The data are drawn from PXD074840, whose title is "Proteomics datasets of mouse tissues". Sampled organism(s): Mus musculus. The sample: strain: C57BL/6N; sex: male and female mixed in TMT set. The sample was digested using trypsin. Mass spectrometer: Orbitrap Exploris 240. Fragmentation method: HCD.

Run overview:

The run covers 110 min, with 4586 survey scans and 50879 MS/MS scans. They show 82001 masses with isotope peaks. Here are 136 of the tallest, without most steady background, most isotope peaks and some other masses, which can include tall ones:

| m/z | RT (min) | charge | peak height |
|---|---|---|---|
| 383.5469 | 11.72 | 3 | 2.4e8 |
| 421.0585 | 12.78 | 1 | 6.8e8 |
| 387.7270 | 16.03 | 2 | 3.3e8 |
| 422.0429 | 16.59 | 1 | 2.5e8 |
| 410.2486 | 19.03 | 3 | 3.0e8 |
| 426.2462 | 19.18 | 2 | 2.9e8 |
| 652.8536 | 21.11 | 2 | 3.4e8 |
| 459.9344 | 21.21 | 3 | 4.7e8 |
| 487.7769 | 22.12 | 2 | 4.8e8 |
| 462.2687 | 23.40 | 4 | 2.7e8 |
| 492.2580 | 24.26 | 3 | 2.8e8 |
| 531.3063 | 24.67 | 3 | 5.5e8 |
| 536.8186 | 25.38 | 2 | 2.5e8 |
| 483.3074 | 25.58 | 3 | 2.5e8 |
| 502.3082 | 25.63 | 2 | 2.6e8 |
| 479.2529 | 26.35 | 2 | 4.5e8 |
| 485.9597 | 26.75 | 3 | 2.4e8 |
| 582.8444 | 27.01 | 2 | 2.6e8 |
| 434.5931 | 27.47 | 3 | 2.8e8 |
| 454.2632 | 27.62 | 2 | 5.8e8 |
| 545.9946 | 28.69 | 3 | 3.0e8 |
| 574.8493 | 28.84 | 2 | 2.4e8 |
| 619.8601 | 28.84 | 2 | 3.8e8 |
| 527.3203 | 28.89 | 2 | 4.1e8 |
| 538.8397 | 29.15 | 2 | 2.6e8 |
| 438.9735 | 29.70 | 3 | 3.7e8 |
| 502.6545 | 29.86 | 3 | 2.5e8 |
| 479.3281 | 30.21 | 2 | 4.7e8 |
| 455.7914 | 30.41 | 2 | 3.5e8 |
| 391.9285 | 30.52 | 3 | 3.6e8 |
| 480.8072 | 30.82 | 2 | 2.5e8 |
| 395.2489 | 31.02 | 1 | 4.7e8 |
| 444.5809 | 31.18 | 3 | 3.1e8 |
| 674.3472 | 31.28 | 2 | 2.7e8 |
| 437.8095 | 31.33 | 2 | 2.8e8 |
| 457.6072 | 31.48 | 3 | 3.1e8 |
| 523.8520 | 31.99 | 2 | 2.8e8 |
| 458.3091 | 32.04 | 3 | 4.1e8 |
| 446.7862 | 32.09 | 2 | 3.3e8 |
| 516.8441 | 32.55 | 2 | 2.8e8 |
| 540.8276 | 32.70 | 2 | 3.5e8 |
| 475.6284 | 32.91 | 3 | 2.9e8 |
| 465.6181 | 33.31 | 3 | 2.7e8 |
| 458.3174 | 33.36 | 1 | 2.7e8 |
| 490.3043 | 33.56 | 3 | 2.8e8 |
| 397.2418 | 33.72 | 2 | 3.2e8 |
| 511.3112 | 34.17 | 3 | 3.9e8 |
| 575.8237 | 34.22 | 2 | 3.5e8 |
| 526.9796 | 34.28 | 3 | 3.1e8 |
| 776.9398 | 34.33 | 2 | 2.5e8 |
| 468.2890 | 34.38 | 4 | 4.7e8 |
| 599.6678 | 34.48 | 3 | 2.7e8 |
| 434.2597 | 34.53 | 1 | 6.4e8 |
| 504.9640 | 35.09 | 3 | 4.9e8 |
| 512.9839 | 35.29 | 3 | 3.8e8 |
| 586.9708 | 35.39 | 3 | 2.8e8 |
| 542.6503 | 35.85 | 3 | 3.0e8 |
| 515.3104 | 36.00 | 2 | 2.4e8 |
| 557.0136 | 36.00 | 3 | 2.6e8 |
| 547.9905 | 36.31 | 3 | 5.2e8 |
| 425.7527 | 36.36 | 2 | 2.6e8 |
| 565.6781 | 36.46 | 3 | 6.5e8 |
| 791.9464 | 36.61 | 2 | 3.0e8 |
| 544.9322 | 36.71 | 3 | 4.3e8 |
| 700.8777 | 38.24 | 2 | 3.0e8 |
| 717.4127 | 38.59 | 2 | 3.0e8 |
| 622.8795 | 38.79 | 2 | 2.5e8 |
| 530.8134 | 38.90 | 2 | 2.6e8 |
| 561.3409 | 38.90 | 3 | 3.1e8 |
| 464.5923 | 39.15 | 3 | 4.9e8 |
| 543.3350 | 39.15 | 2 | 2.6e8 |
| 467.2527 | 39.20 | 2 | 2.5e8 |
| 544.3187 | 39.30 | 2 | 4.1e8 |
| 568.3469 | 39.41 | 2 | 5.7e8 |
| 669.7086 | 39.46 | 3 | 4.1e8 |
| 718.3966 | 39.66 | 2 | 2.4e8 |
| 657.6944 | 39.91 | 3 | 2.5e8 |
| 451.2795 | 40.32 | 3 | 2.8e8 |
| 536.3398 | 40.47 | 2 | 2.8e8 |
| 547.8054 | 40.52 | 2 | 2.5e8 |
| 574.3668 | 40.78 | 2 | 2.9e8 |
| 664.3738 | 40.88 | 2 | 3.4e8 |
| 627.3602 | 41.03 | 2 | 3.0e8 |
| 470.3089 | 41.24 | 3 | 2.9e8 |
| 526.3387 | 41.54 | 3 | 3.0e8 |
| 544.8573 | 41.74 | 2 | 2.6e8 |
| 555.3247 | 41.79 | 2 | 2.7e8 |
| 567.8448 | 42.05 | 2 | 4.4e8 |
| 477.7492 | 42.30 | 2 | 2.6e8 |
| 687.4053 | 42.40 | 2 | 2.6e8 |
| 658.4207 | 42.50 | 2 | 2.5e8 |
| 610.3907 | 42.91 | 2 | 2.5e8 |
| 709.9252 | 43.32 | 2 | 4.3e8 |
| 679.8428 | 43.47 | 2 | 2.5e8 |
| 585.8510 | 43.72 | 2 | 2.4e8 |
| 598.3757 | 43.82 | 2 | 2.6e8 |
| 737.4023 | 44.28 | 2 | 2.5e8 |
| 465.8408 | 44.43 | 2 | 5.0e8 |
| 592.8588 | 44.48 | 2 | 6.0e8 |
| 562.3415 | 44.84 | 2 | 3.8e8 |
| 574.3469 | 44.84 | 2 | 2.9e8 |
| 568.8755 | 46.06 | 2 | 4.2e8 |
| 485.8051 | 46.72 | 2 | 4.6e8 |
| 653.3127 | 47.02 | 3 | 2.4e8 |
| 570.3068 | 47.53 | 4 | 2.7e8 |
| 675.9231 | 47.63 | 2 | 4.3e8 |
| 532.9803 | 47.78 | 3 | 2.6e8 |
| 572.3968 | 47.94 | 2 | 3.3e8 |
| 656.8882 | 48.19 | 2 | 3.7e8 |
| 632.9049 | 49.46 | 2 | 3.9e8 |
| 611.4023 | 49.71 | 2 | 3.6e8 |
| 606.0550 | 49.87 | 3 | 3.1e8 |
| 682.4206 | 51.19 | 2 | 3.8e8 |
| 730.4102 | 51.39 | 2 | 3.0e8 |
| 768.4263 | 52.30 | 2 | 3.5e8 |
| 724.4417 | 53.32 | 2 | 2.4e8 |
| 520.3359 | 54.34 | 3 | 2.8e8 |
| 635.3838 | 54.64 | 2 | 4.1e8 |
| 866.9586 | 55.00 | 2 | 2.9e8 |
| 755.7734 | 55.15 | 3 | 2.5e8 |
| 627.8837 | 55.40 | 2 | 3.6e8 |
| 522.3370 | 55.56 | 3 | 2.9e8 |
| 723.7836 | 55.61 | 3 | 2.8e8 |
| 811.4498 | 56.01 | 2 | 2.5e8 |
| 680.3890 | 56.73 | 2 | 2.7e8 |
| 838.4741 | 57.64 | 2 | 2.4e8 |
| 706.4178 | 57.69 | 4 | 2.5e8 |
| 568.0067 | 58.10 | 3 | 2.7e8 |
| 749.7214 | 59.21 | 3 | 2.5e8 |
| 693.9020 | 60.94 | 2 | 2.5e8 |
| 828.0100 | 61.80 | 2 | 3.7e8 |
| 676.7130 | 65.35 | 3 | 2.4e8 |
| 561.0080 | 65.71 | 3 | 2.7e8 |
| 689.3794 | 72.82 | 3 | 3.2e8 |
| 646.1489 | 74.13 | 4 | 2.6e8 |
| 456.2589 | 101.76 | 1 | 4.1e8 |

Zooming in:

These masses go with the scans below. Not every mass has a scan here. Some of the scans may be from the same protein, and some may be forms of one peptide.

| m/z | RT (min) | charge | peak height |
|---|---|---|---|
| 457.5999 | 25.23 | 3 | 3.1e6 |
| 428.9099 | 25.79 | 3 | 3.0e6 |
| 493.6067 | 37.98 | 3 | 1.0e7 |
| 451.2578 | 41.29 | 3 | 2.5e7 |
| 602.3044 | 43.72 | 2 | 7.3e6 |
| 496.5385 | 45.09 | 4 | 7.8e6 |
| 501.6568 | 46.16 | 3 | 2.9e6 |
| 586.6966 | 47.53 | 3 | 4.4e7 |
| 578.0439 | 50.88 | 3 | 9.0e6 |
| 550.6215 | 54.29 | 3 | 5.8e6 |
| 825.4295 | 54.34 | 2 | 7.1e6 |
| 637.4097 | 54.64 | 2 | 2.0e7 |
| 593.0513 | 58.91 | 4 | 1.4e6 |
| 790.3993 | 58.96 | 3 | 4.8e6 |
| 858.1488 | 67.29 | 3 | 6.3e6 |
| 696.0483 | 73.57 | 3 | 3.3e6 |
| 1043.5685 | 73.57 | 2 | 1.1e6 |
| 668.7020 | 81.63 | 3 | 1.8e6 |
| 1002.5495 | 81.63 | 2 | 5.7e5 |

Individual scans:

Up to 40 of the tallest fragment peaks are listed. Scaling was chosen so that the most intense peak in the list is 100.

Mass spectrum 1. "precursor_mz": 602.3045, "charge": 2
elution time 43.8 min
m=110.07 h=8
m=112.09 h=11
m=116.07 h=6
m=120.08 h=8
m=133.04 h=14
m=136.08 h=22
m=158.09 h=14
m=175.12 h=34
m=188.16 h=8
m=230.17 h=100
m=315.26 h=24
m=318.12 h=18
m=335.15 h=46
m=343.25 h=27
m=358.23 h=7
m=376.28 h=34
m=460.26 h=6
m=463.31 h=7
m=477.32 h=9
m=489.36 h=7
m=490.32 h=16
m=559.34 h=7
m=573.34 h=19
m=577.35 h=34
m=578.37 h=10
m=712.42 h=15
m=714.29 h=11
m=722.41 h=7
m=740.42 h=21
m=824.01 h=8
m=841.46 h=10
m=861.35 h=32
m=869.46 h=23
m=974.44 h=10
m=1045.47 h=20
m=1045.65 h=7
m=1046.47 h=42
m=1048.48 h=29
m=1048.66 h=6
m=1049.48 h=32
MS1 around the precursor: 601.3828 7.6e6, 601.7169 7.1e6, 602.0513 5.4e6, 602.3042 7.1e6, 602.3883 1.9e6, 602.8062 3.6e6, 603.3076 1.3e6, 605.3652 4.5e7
Peptide matches:
- [TMT6plex]-IFSYEC[Carbamidomethyl]R (99%)
Source protein: L-gulonolactone oxidase (Gulo, P58710)
Fragment matches:
| m/z | ion |
|---|---|
| 112.09 | imm. R-NH3 |
| 120.08 | imm. F |
| 133.04 | imm. C(cam) |
| 136.08 | imm. Y |
| 158.09 | y1-NH3 |
| 175.12 | y1 |
| 230.17 | tag ion |
| 315.26 | a1 |
| 318.12 | y2-NH3 |
| 335.15 | y2 |
| 343.25 | b1 |
| 490.32 | b2 |
| 559.34 | b3-H2O |
| 577.35 | b3 |
| 712.42 | a4 |
| 714.29 | y5 |
| 722.41 | b4-H2O |
| 740.42 | b4 |
| 841.46 | a5 |
| 861.35 | y6 |
| 869.46 | b5 |

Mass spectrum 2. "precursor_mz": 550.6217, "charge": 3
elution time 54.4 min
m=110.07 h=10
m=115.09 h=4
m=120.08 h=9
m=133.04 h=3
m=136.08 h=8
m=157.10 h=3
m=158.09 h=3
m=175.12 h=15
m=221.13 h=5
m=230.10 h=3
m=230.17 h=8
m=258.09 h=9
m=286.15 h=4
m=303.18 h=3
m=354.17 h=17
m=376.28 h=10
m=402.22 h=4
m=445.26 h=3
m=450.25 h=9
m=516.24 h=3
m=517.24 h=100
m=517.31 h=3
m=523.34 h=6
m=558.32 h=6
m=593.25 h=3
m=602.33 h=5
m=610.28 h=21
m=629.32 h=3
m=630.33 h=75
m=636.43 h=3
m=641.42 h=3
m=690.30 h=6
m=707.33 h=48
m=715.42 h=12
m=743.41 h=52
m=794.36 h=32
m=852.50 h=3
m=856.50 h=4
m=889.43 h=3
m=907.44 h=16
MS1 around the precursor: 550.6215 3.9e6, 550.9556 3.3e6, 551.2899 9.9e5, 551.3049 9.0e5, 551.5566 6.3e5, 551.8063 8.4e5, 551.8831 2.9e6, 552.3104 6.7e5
Peptide matches:
- [TMT6plex]-GDDILLSPC[Carbamidomethyl]FQR (99%)
Source protein: L-gulonolactone oxidase (Gulo, P58710)
Fragment matches:
| m/z | ion |
|---|---|
| 120.08 | imm. F |
| 133.04 | imm. C(cam) |
| 158.09 | y1-NH3 |
| 175.12 | y1 |
| 230.10 | PC[Carbamidomethyl]-CO internal |
| 230.17 | tag ion |
| 258.09 | PC[Carbamidomethyl] internal |
| 286.15 | y2-NH3 |
| 303.18 | y2 |
| 354.17 | y5 2+ |
| 402.22 | b2 |
| 450.25 | y3 |
| 517.24 | b3 |
| 593.25 | y4-NH3 |
| 602.33 | a4 |
| 610.28 | y4 |
| 630.33 | b4 |
| 690.30 | y5-NH3 |
| 707.33 | y5 |
| 715.42 | a5 |
| 743.41 | b5 |
| 794.36 | y6 |
| 856.50 | b6 |
| 889.43 | y7-H2O |
| 907.44 | y7 |

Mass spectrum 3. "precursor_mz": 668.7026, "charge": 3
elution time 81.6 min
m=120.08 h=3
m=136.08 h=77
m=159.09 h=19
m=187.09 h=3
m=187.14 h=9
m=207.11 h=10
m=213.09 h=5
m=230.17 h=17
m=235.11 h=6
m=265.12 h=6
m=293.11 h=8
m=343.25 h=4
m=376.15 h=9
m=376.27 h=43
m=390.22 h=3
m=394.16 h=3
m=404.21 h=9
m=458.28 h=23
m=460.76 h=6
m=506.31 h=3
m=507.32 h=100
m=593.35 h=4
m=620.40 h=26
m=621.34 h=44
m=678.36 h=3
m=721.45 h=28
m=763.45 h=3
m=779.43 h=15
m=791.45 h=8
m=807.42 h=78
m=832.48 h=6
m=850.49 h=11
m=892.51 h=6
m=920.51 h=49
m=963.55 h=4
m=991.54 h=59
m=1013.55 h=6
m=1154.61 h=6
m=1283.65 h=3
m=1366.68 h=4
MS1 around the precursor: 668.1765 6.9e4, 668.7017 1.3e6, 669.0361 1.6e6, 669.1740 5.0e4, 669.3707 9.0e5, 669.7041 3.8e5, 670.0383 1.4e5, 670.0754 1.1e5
Peptide matches:
- [TMT6plex]-LDYWLAYETIMK[TMT6plex] (99%)
Source protein: L-gulonolactone oxidase (Gulo, P58710)
Fragment matches:
| m/z | ion |
|---|---|
| 136.08 | imm. Y |
| 159.09 | imm. W |
| 207.11 | AY-CO internal |
| 230.17 | tag ion |
| 235.11 | AY internal |
| 265.12 | YE-CO internal |
| 293.11 | YE internal |
| 343.25 | b1 |
| 376.15 | YET-H2O internal |
| 376.27 | y1 |
| 394.16 | YET internal |
| 458.28 | b2 |
| 507.32 | y2 |
| 593.35 | a3 |
| 620.40 | y3 |
| 621.34 | b3 |
| 721.45 | y4 |
| 779.43 | a4 |
| 807.42 | b4 |
| 832.48 | y5-H2O |
| 850.49 | y5 |
| 892.51 | a5 |
| 920.51 | b5 |
| 963.55 | a6 |
| 991.54 | b6 |
| 1013.55 | y6 |
| 1154.61 | b7 |
| 1283.65 | b8 |
| 1366.68 | b9-H2O |

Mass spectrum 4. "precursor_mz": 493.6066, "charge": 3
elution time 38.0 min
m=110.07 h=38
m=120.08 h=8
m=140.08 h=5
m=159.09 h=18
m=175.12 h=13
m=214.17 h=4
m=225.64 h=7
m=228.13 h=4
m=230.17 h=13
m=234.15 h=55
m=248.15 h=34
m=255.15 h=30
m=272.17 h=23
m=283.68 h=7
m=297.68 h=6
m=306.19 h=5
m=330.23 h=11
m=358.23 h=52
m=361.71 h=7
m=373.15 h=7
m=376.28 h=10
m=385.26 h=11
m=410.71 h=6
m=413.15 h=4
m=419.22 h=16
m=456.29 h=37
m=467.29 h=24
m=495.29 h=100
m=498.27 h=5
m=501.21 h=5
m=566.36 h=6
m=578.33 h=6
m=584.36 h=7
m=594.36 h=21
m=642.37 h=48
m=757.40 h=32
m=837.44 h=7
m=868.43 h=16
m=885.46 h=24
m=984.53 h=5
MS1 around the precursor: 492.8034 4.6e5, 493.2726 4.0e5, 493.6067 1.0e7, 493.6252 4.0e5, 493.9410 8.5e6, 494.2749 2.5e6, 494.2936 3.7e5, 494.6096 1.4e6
Peptide matches:
- [TMT6plex]-QHVQDWAIPR (99%)
Source protein: L-gulonolactone oxidase (Gulo, P58710)
Fragment matches:
| m/z | ion |
|---|---|
| 110.07 | imm. H |
| 159.09 | imm. W |
| 175.12 | y1 |
| 228.13 | VQ internal |
| 230.17 | tag ion |
| 248.15 | b2 2+ |
| 255.15 | y2-NH3 |
| 272.17 | y2 |
| 297.68 | b3 2+ |
| 330.23 | a1 |
| 358.23 | b1 |
| 361.71 | b4 2+ |
| 373.15 | DWA internal |
| 385.26 | y3 |
| 410.71 | b5-NH3 2+ |
| 419.22 | b5 2+ |
| 456.29 | y4 |
| 467.29 | a2 |
| 495.29 | b2 |
| 501.21 | QDWA internal |
| 566.36 | a3 |
| 594.36 | b3 |
| 642.37 | y5 |
| 757.40 | y6 |
| 837.44 | b5 |
| 868.43 | y7-NH3 |
| 885.46 | y7 |
| 984.53 | y8 |

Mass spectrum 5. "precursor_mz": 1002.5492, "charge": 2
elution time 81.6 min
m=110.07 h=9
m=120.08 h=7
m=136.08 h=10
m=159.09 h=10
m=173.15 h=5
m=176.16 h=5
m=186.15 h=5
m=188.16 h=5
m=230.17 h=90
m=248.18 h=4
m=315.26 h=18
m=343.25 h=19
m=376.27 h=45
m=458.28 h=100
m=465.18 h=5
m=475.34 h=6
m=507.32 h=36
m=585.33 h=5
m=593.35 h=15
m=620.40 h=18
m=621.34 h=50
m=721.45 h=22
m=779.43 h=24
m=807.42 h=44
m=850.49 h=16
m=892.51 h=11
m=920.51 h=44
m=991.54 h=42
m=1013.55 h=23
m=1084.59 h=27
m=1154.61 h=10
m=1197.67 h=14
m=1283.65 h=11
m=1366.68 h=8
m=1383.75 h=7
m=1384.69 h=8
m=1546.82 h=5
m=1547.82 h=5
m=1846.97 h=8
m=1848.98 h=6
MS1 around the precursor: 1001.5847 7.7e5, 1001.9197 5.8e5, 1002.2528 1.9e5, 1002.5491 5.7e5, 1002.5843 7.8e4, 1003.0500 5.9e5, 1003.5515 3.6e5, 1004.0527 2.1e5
The same neutral mass as scan 3, in a different charge state and at about the same time. Shared peaks include scan 3's b7, b8, y1, y2, y3, y4, y5 and y6.
Peptide matches:
- [TMT6plex]-LDYWLAYETIMK[TMT6plex] (99%)
Source protein: L-gulonolactone oxidase (Gulo, P58710)
Fragment matches:
| m/z | ion |
|---|---|
| 136.08 | imm. Y |
| 159.09 | imm. W |
| 230.17 | tag ion |
| 315.26 | a1 |
| 343.25 | b1 |
| 376.27 | y1 |
| 458.28 | b2 |
| 465.18 | DYW internal |
| 507.32 | y2 |
| 593.35 | a3 |
| 620.40 | y3 |
| 621.34 | b3 |
| 721.45 | y4 |
| 779.43 | a4 |
| 807.42 | b4 |
| 850.49 | y5 |
| 892.51 | a5 |
| 920.51 | b5 |
| 991.54 | b6 |
| 1013.55 | y6 |
| 1084.59 | y7 |
| 1154.61 | b7 |
| 1197.67 | y8 |
| 1283.65 | b8 |
| 1366.68 | b9-H2O |
| 1383.75 | y9 |
| 1384.69 | b9 |
| 1546.82 | y10 |
| 1547.82 | y10 iso1 |

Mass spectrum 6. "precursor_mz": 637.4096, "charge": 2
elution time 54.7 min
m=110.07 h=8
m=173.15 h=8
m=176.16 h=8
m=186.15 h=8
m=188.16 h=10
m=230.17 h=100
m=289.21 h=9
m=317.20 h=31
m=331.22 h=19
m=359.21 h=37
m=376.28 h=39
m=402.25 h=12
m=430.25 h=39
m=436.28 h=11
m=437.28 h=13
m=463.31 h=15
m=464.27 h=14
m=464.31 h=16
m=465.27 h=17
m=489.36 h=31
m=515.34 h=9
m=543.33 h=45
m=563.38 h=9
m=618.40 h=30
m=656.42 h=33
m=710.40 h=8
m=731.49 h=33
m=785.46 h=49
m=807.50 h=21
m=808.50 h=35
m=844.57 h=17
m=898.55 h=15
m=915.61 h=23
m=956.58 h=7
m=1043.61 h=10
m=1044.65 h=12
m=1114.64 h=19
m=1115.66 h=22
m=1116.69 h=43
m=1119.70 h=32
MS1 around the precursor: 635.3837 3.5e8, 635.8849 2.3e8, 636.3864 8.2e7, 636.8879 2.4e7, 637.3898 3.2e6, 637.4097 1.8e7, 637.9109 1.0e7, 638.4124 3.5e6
Peptide matches:
- [TMT6plex]-EALLELK[TMT6plex] (99%)
Source protein: L-gulonolactone oxidase (Gulo, P58710)
Fragment matches:
| m/z | ion |
|---|---|
| 230.17 | tag ion |
| 331.22 | a1 |
| 359.21 | b1 |
| 376.28 | y1 |
| 402.25 | a2 |
| 430.25 | b2 |
| 489.36 | y2 |
| 515.34 | a3 |
| 543.33 | b3 |
| 618.40 | y3 |
| 656.42 | b4 |
| 731.49 | y4 |
| 785.46 | b5 |
| 844.57 | y5 |
| 898.55 | b6 |
| 915.61 | y6 |

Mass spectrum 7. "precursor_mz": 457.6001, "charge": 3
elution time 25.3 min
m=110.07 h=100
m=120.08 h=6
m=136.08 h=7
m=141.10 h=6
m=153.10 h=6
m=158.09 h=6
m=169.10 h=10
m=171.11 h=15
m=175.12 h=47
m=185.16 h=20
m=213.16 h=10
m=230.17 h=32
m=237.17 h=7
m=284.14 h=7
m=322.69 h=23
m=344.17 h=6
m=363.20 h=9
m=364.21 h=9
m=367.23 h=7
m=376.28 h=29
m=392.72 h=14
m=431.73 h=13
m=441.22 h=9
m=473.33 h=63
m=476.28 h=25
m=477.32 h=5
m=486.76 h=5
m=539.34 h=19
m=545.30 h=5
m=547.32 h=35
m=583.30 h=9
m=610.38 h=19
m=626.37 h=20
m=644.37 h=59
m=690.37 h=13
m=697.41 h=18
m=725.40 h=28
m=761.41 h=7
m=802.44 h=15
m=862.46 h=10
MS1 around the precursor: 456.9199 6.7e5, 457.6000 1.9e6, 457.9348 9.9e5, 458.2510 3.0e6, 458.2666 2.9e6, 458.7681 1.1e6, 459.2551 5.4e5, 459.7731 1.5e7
Peptide matches:
- [TMT6plex]-AM[Oxidation]LEAHPK[TMT6plex] (98%)
Source protein: L-gulonolactone oxidase (Gulo, P58710)
Fragment matches:
| m/z | ion |
|---|---|
| 110.07 | imm. H |
| 230.17 | tag ion |
| 237.17 | y2 2+ |
| 376.28 | y1 |
| 473.33 | y2 |
| 626.37 | b4-CH4SO |
| 690.37 | b4 |
| 697.41 | b5-CH4SO |
| 761.41 | b5 |

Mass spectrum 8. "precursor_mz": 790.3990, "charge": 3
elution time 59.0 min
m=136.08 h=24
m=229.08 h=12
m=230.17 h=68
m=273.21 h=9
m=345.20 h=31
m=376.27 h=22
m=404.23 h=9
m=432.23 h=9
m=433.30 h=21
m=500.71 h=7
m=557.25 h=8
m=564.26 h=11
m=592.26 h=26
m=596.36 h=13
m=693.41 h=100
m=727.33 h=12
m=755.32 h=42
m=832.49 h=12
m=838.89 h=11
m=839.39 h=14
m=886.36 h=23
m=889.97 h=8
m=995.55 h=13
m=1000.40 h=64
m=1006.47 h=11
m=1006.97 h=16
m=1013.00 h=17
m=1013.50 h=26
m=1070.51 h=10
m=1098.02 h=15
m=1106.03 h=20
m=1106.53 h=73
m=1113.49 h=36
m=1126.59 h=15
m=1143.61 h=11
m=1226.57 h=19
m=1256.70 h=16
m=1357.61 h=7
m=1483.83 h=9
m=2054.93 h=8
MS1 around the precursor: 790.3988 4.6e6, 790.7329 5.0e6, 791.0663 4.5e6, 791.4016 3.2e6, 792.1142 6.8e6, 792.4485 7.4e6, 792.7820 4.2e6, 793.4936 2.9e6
Peptide matches:
- [TMT6plex]-DSC[Carbamidomethyl]YMNIIMYRPYGK[TMT6plex] (99%)
Source protein: L-gulonolactone oxidase (Gulo, P58710)
Fragment matches:
| m/z | ion |
|---|---|
| 136.08 | imm. Y |
| 230.17 | tag ion |
| 345.20 | b1 |
| 376.27 | y1 |
| 404.23 | a2 |
| 432.23 | b2 |
| 433.30 | y2 |
| 564.26 | a3 |
| 592.26 | b3 |
| 596.36 | y3 |
| 693.41 | y4 |
| 727.33 | a4 |
| 755.32 | b4 |
| 832.49 | y5-NH3 |
| 838.89 | b11 2+ |
| 839.39 | b11 2+ iso1 |
| 886.36 | b5 |
| 995.55 | y6-NH3 |
| 1000.40 | b6 |
| 1013.00 | y14 2+ |
| 1013.50 | y14 2+ iso1 |
| 1113.49 | b7 |
| 1126.59 | y7-NH3 |
| 1143.61 | y7 |
| 1226.57 | b8 |
| 1256.70 | y8 |
| 1357.61 | b9 |
| 1483.83 | y10 |

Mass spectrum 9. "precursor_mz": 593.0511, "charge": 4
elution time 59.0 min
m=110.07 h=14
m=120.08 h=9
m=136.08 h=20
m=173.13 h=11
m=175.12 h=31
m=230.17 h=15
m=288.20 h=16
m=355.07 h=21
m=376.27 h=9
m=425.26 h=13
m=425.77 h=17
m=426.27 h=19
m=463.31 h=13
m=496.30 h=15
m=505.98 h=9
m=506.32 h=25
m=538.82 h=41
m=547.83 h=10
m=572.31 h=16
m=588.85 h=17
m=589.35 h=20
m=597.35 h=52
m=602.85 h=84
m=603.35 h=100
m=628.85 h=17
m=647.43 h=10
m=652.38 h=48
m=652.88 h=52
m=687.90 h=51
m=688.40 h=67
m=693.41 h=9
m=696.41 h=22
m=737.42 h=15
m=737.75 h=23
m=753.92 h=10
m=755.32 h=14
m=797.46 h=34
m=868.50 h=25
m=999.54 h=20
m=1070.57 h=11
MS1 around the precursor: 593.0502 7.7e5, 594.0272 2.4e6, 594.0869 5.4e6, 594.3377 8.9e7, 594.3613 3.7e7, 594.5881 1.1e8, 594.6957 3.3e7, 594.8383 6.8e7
The same neutral mass as scan 8, in a different charge state and at about the same time. The peaks in common include that scan's b4, y1 and y4.
Peptide matches:
- [TMT6plex]-DSC[Carbamidomethyl]YMNIIMYRPYGK[TMT6plex] (90%)
Source protein: L-gulonolactone oxidase (Gulo, P58710)
Fragment matches:
| m/z | ion |
|---|---|
| 136.08 | imm. Y |
| 230.17 | tag ion |
| 376.27 | y1 |
| 425.26 | y5 2+ |
| 572.31 | y7 2+ |
| 628.85 | y8 2+ |
| 693.41 | y4 |
| 755.32 | b4 |

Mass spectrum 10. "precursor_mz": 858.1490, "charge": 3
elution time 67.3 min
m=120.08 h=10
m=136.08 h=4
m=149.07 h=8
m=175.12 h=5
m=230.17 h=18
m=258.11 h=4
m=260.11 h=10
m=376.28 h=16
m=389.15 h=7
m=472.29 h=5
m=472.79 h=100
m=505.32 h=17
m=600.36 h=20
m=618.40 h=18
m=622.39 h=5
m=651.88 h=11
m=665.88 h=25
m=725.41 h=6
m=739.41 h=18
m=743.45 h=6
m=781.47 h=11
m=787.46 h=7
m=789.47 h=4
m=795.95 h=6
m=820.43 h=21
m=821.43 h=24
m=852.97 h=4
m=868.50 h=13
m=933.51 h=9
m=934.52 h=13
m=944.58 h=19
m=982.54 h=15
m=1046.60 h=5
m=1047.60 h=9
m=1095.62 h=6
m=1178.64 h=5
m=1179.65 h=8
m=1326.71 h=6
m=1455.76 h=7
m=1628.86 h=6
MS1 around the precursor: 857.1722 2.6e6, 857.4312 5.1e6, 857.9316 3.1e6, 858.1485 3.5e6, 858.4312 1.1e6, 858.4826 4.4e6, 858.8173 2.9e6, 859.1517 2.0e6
Peptide matches:
- [TMT6plex]-EK[TMT6plex]LDPTGMFLNSYLEK[TMT6plex] (98%)
Source protein: L-gulonolactone oxidase (Gulo, P58710)
Fragment matches:
| m/z | ion |
|---|---|
| 120.08 | imm. F |
| 136.08 | imm. Y |
| 230.17 | tag ion |
| 376.28 | y1 |
| 472.79 | b4 2+ |
| 505.32 | y2 |
| 600.36 | b7 2+ |
| 618.40 | y3 |
| 665.88 | b8 2+ |
| 739.41 | b9 2+ |
| 781.47 | y4 |
| 795.95 | b10 2+ |
| 852.97 | b11 2+ |
| 868.50 | y5 |
| 944.58 | b4 |
| 982.54 | y6 |
| 1095.62 | y7 |
| 1628.86 | y12 |

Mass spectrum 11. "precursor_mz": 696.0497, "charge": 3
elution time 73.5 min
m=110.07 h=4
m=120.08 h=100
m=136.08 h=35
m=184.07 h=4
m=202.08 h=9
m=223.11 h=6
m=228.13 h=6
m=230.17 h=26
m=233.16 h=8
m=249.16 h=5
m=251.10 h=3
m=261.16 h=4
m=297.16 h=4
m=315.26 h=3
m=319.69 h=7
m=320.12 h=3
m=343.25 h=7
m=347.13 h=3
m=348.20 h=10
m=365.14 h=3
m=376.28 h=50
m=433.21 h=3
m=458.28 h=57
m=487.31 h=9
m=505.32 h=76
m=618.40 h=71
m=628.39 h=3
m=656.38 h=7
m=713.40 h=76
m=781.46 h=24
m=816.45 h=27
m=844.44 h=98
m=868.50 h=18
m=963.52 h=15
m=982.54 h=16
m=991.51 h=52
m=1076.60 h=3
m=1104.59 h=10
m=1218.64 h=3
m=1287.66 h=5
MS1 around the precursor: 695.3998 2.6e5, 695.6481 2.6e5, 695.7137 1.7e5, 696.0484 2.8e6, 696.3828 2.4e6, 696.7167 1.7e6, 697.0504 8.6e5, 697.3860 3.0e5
Against scan 10, this peptide measures about 486.30 Da lighter. The peaks in common include that scan's y1, y2, y3, y4, y5 and y6. Shifted by that mass: that scan's b4 to 458.28 (b2 here).
Peptide matches:
- [TMT6plex]-LDPTGMFLNSYLEK[TMT6plex] (99%)
Source protein: L-gulonolactone oxidase (Gulo, P58710)
Fragment matches:
| m/z | ion |
|---|---|
| 120.08 | imm. F |
| 136.08 | imm. Y |
| 184.07 | NS-H2O internal |
| 202.08 | NS internal |
| 223.11 | SY-CO internal |
| 228.13 | LN internal |
| 230.17 | tag ion |
| 233.16 | FL-CO internal |
| 251.10 | SY internal |
| 261.16 | FL internal |
| 315.26 | a1 |
| 343.25 | b1 |
| 347.13 | NSY-H2O internal |
| 365.14 | NSY internal |
| 376.28 | y1 |
| 458.28 | b2 |
| 487.31 | y2-H2O |
| 505.32 | y2 |
| 618.40 | y3 |
| 628.39 | a4 |
| 656.38 | b4 |
| 713.40 | b5 |
| 781.46 | y4 |
| 816.45 | a6 |
| 844.44 | b6 |
| 868.50 | y5 |
| 963.52 | a7 |
| 982.54 | y6 |
| 991.51 | b7 |
| 1076.60 | a8 |
| 1104.59 | b8 |
| 1218.64 | b9 |
| 1287.66 | b10-H2O |

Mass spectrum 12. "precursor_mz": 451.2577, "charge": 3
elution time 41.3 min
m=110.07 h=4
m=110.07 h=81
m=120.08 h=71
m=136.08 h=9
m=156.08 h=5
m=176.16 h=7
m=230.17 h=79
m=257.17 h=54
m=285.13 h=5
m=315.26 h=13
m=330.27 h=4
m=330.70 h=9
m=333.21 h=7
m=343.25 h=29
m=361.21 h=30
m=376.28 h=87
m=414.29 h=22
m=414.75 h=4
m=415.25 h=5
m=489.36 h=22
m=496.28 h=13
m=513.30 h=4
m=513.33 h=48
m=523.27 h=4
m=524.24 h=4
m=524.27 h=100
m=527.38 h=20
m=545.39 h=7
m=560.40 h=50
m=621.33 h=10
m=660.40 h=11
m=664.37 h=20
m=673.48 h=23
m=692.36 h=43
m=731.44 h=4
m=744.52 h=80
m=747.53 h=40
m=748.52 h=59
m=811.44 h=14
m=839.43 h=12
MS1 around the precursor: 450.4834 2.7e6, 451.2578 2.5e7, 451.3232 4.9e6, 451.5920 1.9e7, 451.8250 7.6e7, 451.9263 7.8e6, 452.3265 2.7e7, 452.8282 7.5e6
Peptide matches:
- [TMT6plex]-MYPAFHK[TMT6plex] (99%)
Source protein: L-gulonolactone oxidase (Gulo, P58710)
Fragment matches:
| m/z | ion |
|---|---|
| 110.07 | imm. H |
| 120.08 | imm. F |
| 136.08 | imm. Y |
| 230.17 | tag ion |
| 257.17 | y2 2+ |
| 285.13 | FH internal |
| 330.70 | y3 2+ |
| 333.21 | a1 |
| 361.21 | b1 |
| 376.28 | y1 |
| 414.75 | y5 2+ |
| 496.28 | y6 2+ |
| 513.33 | y2 |
| 524.27 | b2 |
| 621.33 | b3 |
| 660.40 | y3 |
| 664.37 | a4 |
| 692.36 | b4 |
| 731.44 | y4 |
| 811.44 | a5 |
| 839.43 | b5 |

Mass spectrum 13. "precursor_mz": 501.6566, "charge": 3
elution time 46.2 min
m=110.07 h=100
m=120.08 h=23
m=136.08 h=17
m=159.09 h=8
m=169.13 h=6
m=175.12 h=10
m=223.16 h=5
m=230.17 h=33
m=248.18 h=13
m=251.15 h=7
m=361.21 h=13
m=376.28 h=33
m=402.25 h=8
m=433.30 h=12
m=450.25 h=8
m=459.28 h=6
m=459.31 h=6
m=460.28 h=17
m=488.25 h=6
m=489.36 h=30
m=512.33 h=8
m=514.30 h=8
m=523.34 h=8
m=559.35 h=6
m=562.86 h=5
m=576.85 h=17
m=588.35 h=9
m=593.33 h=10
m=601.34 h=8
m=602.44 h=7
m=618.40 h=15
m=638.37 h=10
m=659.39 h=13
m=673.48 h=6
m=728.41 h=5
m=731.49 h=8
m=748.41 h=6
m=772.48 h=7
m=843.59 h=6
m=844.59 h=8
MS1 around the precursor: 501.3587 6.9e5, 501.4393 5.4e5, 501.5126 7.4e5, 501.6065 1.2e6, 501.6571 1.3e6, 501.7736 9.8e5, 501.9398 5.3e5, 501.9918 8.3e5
Relative to scan 6, this peptide measures about 229.14 Da heavier. The peaks in common include scan 6's y1, y2, y3 and y4. Moved by the same mass: that scan's b1 to 588.35 (b3 here), b2 to 659.39 (b4 here), b3 to 772.48 (b5 here).
Peptide matches:
- TK[TMT6plex]EALLELK[TMT6plex] (99%)
Source protein: L-gulonolactone oxidase (Gulo, P58710)
Fragment matches:
| m/z | ion |
|---|---|
| 230.17 | tag ion |
| 376.28 | y1 |
| 459.31 | b2 |
| 489.36 | y2 |
| 588.35 | b3 |
| 618.40 | y3 |
| 659.39 | b4 |
| 731.49 | y4 |
| 772.48 | b5 |

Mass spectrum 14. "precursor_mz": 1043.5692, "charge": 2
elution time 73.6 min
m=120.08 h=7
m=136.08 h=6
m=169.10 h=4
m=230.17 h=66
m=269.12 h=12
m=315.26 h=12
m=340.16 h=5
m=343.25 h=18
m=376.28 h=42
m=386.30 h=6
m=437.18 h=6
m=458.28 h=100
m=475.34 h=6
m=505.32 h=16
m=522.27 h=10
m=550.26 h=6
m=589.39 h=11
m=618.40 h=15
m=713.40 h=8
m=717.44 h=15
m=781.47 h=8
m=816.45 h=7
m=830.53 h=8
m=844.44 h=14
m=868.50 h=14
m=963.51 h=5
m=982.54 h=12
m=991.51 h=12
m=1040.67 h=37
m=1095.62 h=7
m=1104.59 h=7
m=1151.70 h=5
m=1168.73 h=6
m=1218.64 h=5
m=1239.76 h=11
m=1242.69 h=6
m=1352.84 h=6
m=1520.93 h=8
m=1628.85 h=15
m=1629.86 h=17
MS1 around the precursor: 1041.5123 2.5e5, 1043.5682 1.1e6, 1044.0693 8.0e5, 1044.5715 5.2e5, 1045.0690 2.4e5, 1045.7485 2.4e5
Same neutral mass as scan 11, in a different charge state and at about the same time. Shared peaks include that scan's b8, b9, y1, y2, y3, y4, y5 and y6.
Peptide matches:
- [TMT6plex]-LDPTGMFLNSYLEK[TMT6plex] (99%)
Source protein: L-gulonolactone oxidase (Gulo, P58710)
Fragment matches:
| m/z | ion |
|---|---|
| 120.08 | imm. F |
| 136.08 | imm. Y |
| 230.17 | tag ion |
| 315.26 | a1 |
| 343.25 | b1 |
| 376.28 | y1 |
| 458.28 | b2 |
| 505.32 | y2 |
| 618.40 | y3 |
| 713.40 | b5 |
| 781.47 | y4 |
| 816.45 | a6 |
| 844.44 | b6 |
| 868.50 | y5 |
| 963.51 | a7 |
| 982.54 | y6 |
| 991.51 | b7 |
| 1095.62 | y7 |
| 1104.59 | b8 |
| 1218.64 | b9 |
| 1242.69 | y8 |
| 1628.85 | y12 |
| 1629.86 | y12 iso1 |

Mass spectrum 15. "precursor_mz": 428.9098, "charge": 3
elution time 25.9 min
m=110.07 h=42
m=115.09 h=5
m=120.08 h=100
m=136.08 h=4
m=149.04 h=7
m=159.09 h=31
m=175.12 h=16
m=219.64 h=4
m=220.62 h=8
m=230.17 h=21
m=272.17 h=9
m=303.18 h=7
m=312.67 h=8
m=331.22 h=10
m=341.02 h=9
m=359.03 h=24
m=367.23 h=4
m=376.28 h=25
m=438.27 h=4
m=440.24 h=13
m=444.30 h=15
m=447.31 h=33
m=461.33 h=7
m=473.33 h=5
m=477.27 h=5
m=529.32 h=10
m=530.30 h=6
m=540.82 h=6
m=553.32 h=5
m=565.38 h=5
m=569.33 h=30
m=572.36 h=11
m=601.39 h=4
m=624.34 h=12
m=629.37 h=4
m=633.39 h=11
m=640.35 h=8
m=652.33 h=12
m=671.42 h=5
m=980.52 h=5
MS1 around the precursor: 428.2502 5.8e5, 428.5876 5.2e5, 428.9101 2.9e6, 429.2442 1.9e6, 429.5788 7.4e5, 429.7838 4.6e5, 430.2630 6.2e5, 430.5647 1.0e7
Peptide matches:
- FGGRPHWAK[TMT6plex] (99%)
Source protein: L-gulonolactone oxidase (Gulo, P58710)
Fragment matches:
| m/z | ion |
|---|---|
| 110.07 | imm. H |
| 120.08 | imm. F |
| 159.09 | imm. W |
| 230.17 | tag ion |
| 376.28 | y1 |
| 447.31 | y2 |
| 540.82 | y7 2+ |
| 569.33 | y8 2+ |
| 624.34 | a6 |
| 633.39 | y3 |
| 652.33 | b6 |

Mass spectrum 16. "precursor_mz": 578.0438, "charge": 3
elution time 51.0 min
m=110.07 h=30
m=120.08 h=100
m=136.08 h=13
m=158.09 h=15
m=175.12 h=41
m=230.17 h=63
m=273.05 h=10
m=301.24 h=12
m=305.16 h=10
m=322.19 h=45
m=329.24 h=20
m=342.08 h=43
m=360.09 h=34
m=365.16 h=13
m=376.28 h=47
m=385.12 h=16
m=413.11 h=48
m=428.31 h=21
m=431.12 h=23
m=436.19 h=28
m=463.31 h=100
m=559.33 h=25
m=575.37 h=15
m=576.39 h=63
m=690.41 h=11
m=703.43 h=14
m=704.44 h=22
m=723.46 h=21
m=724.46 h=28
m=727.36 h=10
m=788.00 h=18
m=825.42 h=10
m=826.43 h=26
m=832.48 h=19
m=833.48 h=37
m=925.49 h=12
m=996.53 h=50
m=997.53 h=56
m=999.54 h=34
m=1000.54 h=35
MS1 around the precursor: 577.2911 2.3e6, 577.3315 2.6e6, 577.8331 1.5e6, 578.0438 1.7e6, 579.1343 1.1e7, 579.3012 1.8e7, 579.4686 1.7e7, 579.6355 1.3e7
Peptide matches:
- [TMT6plex]-TK[TMT6plex]EALLELK[TMT6plex] (60%)
- something else (40%)
Source protein: L-gulonolactone oxidase (Gulo, P58710), if the peptide is right
Fragment matches:
| m/z | ion |
|---|---|
| 230.17 | tag ion |
| 376.28 | y1 |

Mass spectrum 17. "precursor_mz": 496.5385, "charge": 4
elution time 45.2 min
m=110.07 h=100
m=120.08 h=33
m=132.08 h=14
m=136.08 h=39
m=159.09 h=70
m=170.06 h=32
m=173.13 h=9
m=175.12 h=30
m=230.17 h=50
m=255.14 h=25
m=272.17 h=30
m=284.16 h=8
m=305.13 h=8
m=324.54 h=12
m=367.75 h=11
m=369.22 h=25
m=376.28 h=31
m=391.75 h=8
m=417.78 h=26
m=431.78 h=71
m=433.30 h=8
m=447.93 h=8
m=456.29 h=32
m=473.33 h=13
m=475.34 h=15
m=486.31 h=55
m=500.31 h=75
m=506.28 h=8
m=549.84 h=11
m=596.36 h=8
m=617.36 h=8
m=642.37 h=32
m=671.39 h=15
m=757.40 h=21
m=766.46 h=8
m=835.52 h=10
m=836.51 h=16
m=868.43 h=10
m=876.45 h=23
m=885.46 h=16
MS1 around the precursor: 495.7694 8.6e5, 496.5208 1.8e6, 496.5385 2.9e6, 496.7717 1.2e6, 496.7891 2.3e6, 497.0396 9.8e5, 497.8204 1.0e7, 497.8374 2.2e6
Compared with scan 4, this peptide measures about 504.33 Da heavier. Shared peaks include that scan's y1, y2, y4, y5, y6 and y7. Shifted by that mass, divided by the ion's charge: that scan's b2 2+ to 500.31 (b4 2+ here), b3 2+ to 549.84 (b5 2+ here), b5 2+ to 671.39 (b7 2+ here).
Peptide matches:
- [TMT6plex]-FK[TMT6plex]QHVQDWAIPR (99%)
Source protein: L-gulonolactone oxidase (Gulo, P58710)
Fragment matches:
| m/z | ion |
|---|---|
| 110.07 | imm. H |
| 120.08 | imm. F |
| 159.09 | imm. W |
| 175.12 | y1 |
| 230.17 | tag ion |
| 255.14 | y2-NH3 |
| 272.17 | y2 |
| 367.75 | b2 2+ |
| 431.78 | b3 2+ |
| 447.93 | b7 3+ |
| 456.29 | y4 |
| 500.31 | b4 2+ |
| 549.84 | b5 2+ |
| 642.37 | y5 |
| 671.39 | b7 2+ |
| 757.40 | y6 |
| 868.43 | y7-NH3 |
| 885.46 | y7 |

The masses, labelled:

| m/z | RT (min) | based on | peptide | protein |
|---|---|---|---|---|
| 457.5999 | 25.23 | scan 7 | [TMT6plex]-AM[Oxidation]LEAHPK[TMT6plex] | Gulo |
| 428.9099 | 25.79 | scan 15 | FGGRPHWAK[TMT6plex] | Gulo |
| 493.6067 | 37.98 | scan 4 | [TMT6plex]-QHVQDWAIPR | Gulo |
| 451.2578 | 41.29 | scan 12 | [TMT6plex]-MYPAFHK[TMT6plex] | Gulo |
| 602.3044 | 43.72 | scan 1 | [TMT6plex]-IFSYEC[Carbamidomethyl]R | Gulo |
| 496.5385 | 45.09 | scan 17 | [TMT6plex]-FK[TMT6plex]QHVQDWAIPR | Gulo |
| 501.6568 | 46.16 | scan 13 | TK[TMT6plex]EALLELK[TMT6plex] | Gulo |
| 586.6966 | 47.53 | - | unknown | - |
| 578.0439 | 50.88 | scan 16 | [TMT6plex]-TK[TMT6plex]EALLELK[TMT6plex] (uncertain) | Gulo, if the peptide is right |
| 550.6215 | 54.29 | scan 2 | [TMT6plex]-GDDILLSPC[Carbamidomethyl]FQR | Gulo |
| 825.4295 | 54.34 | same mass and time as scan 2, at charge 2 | [TMT6plex]-GDDILLSPC[Carbamidomethyl]FQR | Gulo |
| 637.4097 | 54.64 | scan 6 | [TMT6plex]-EALLELK[TMT6plex] | Gulo |
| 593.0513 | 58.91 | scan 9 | [TMT6plex]-DSC[Carbamidomethyl]YMNIIMYRPYGK[TMT6plex] | Gulo |
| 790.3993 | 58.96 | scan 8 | [TMT6plex]-DSC[Carbamidomethyl]YMNIIMYRPYGK[TMT6plex] | Gulo |
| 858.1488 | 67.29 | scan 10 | [TMT6plex]-EK[TMT6plex]LDPTGMFLNSYLEK[TMT6plex] | Gulo |
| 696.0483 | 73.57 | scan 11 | [TMT6plex]-LDPTGMFLNSYLEK[TMT6plex] | Gulo |
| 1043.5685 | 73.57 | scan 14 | [TMT6plex]-LDPTGMFLNSYLEK[TMT6plex] | Gulo |
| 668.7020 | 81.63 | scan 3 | [TMT6plex]-LDYWLAYETIMK[TMT6plex] | Gulo |
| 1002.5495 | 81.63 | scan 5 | [TMT6plex]-LDYWLAYETIMK[TMT6plex] | Gulo |

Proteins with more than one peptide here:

- Scans 1, 2, 3, 4, 5, 6, 7, 8, 9, 10, 11, 12, 13, 14, 15 and 17: 13 peptides of L-gulonolactone oxidase (Gulo, P58710). These scans cover residues 295-313, 316-332, 346-372, 377-388, 390-398, 410-416 and 422-437 of its 440 residues. Scan 16 may belong here too.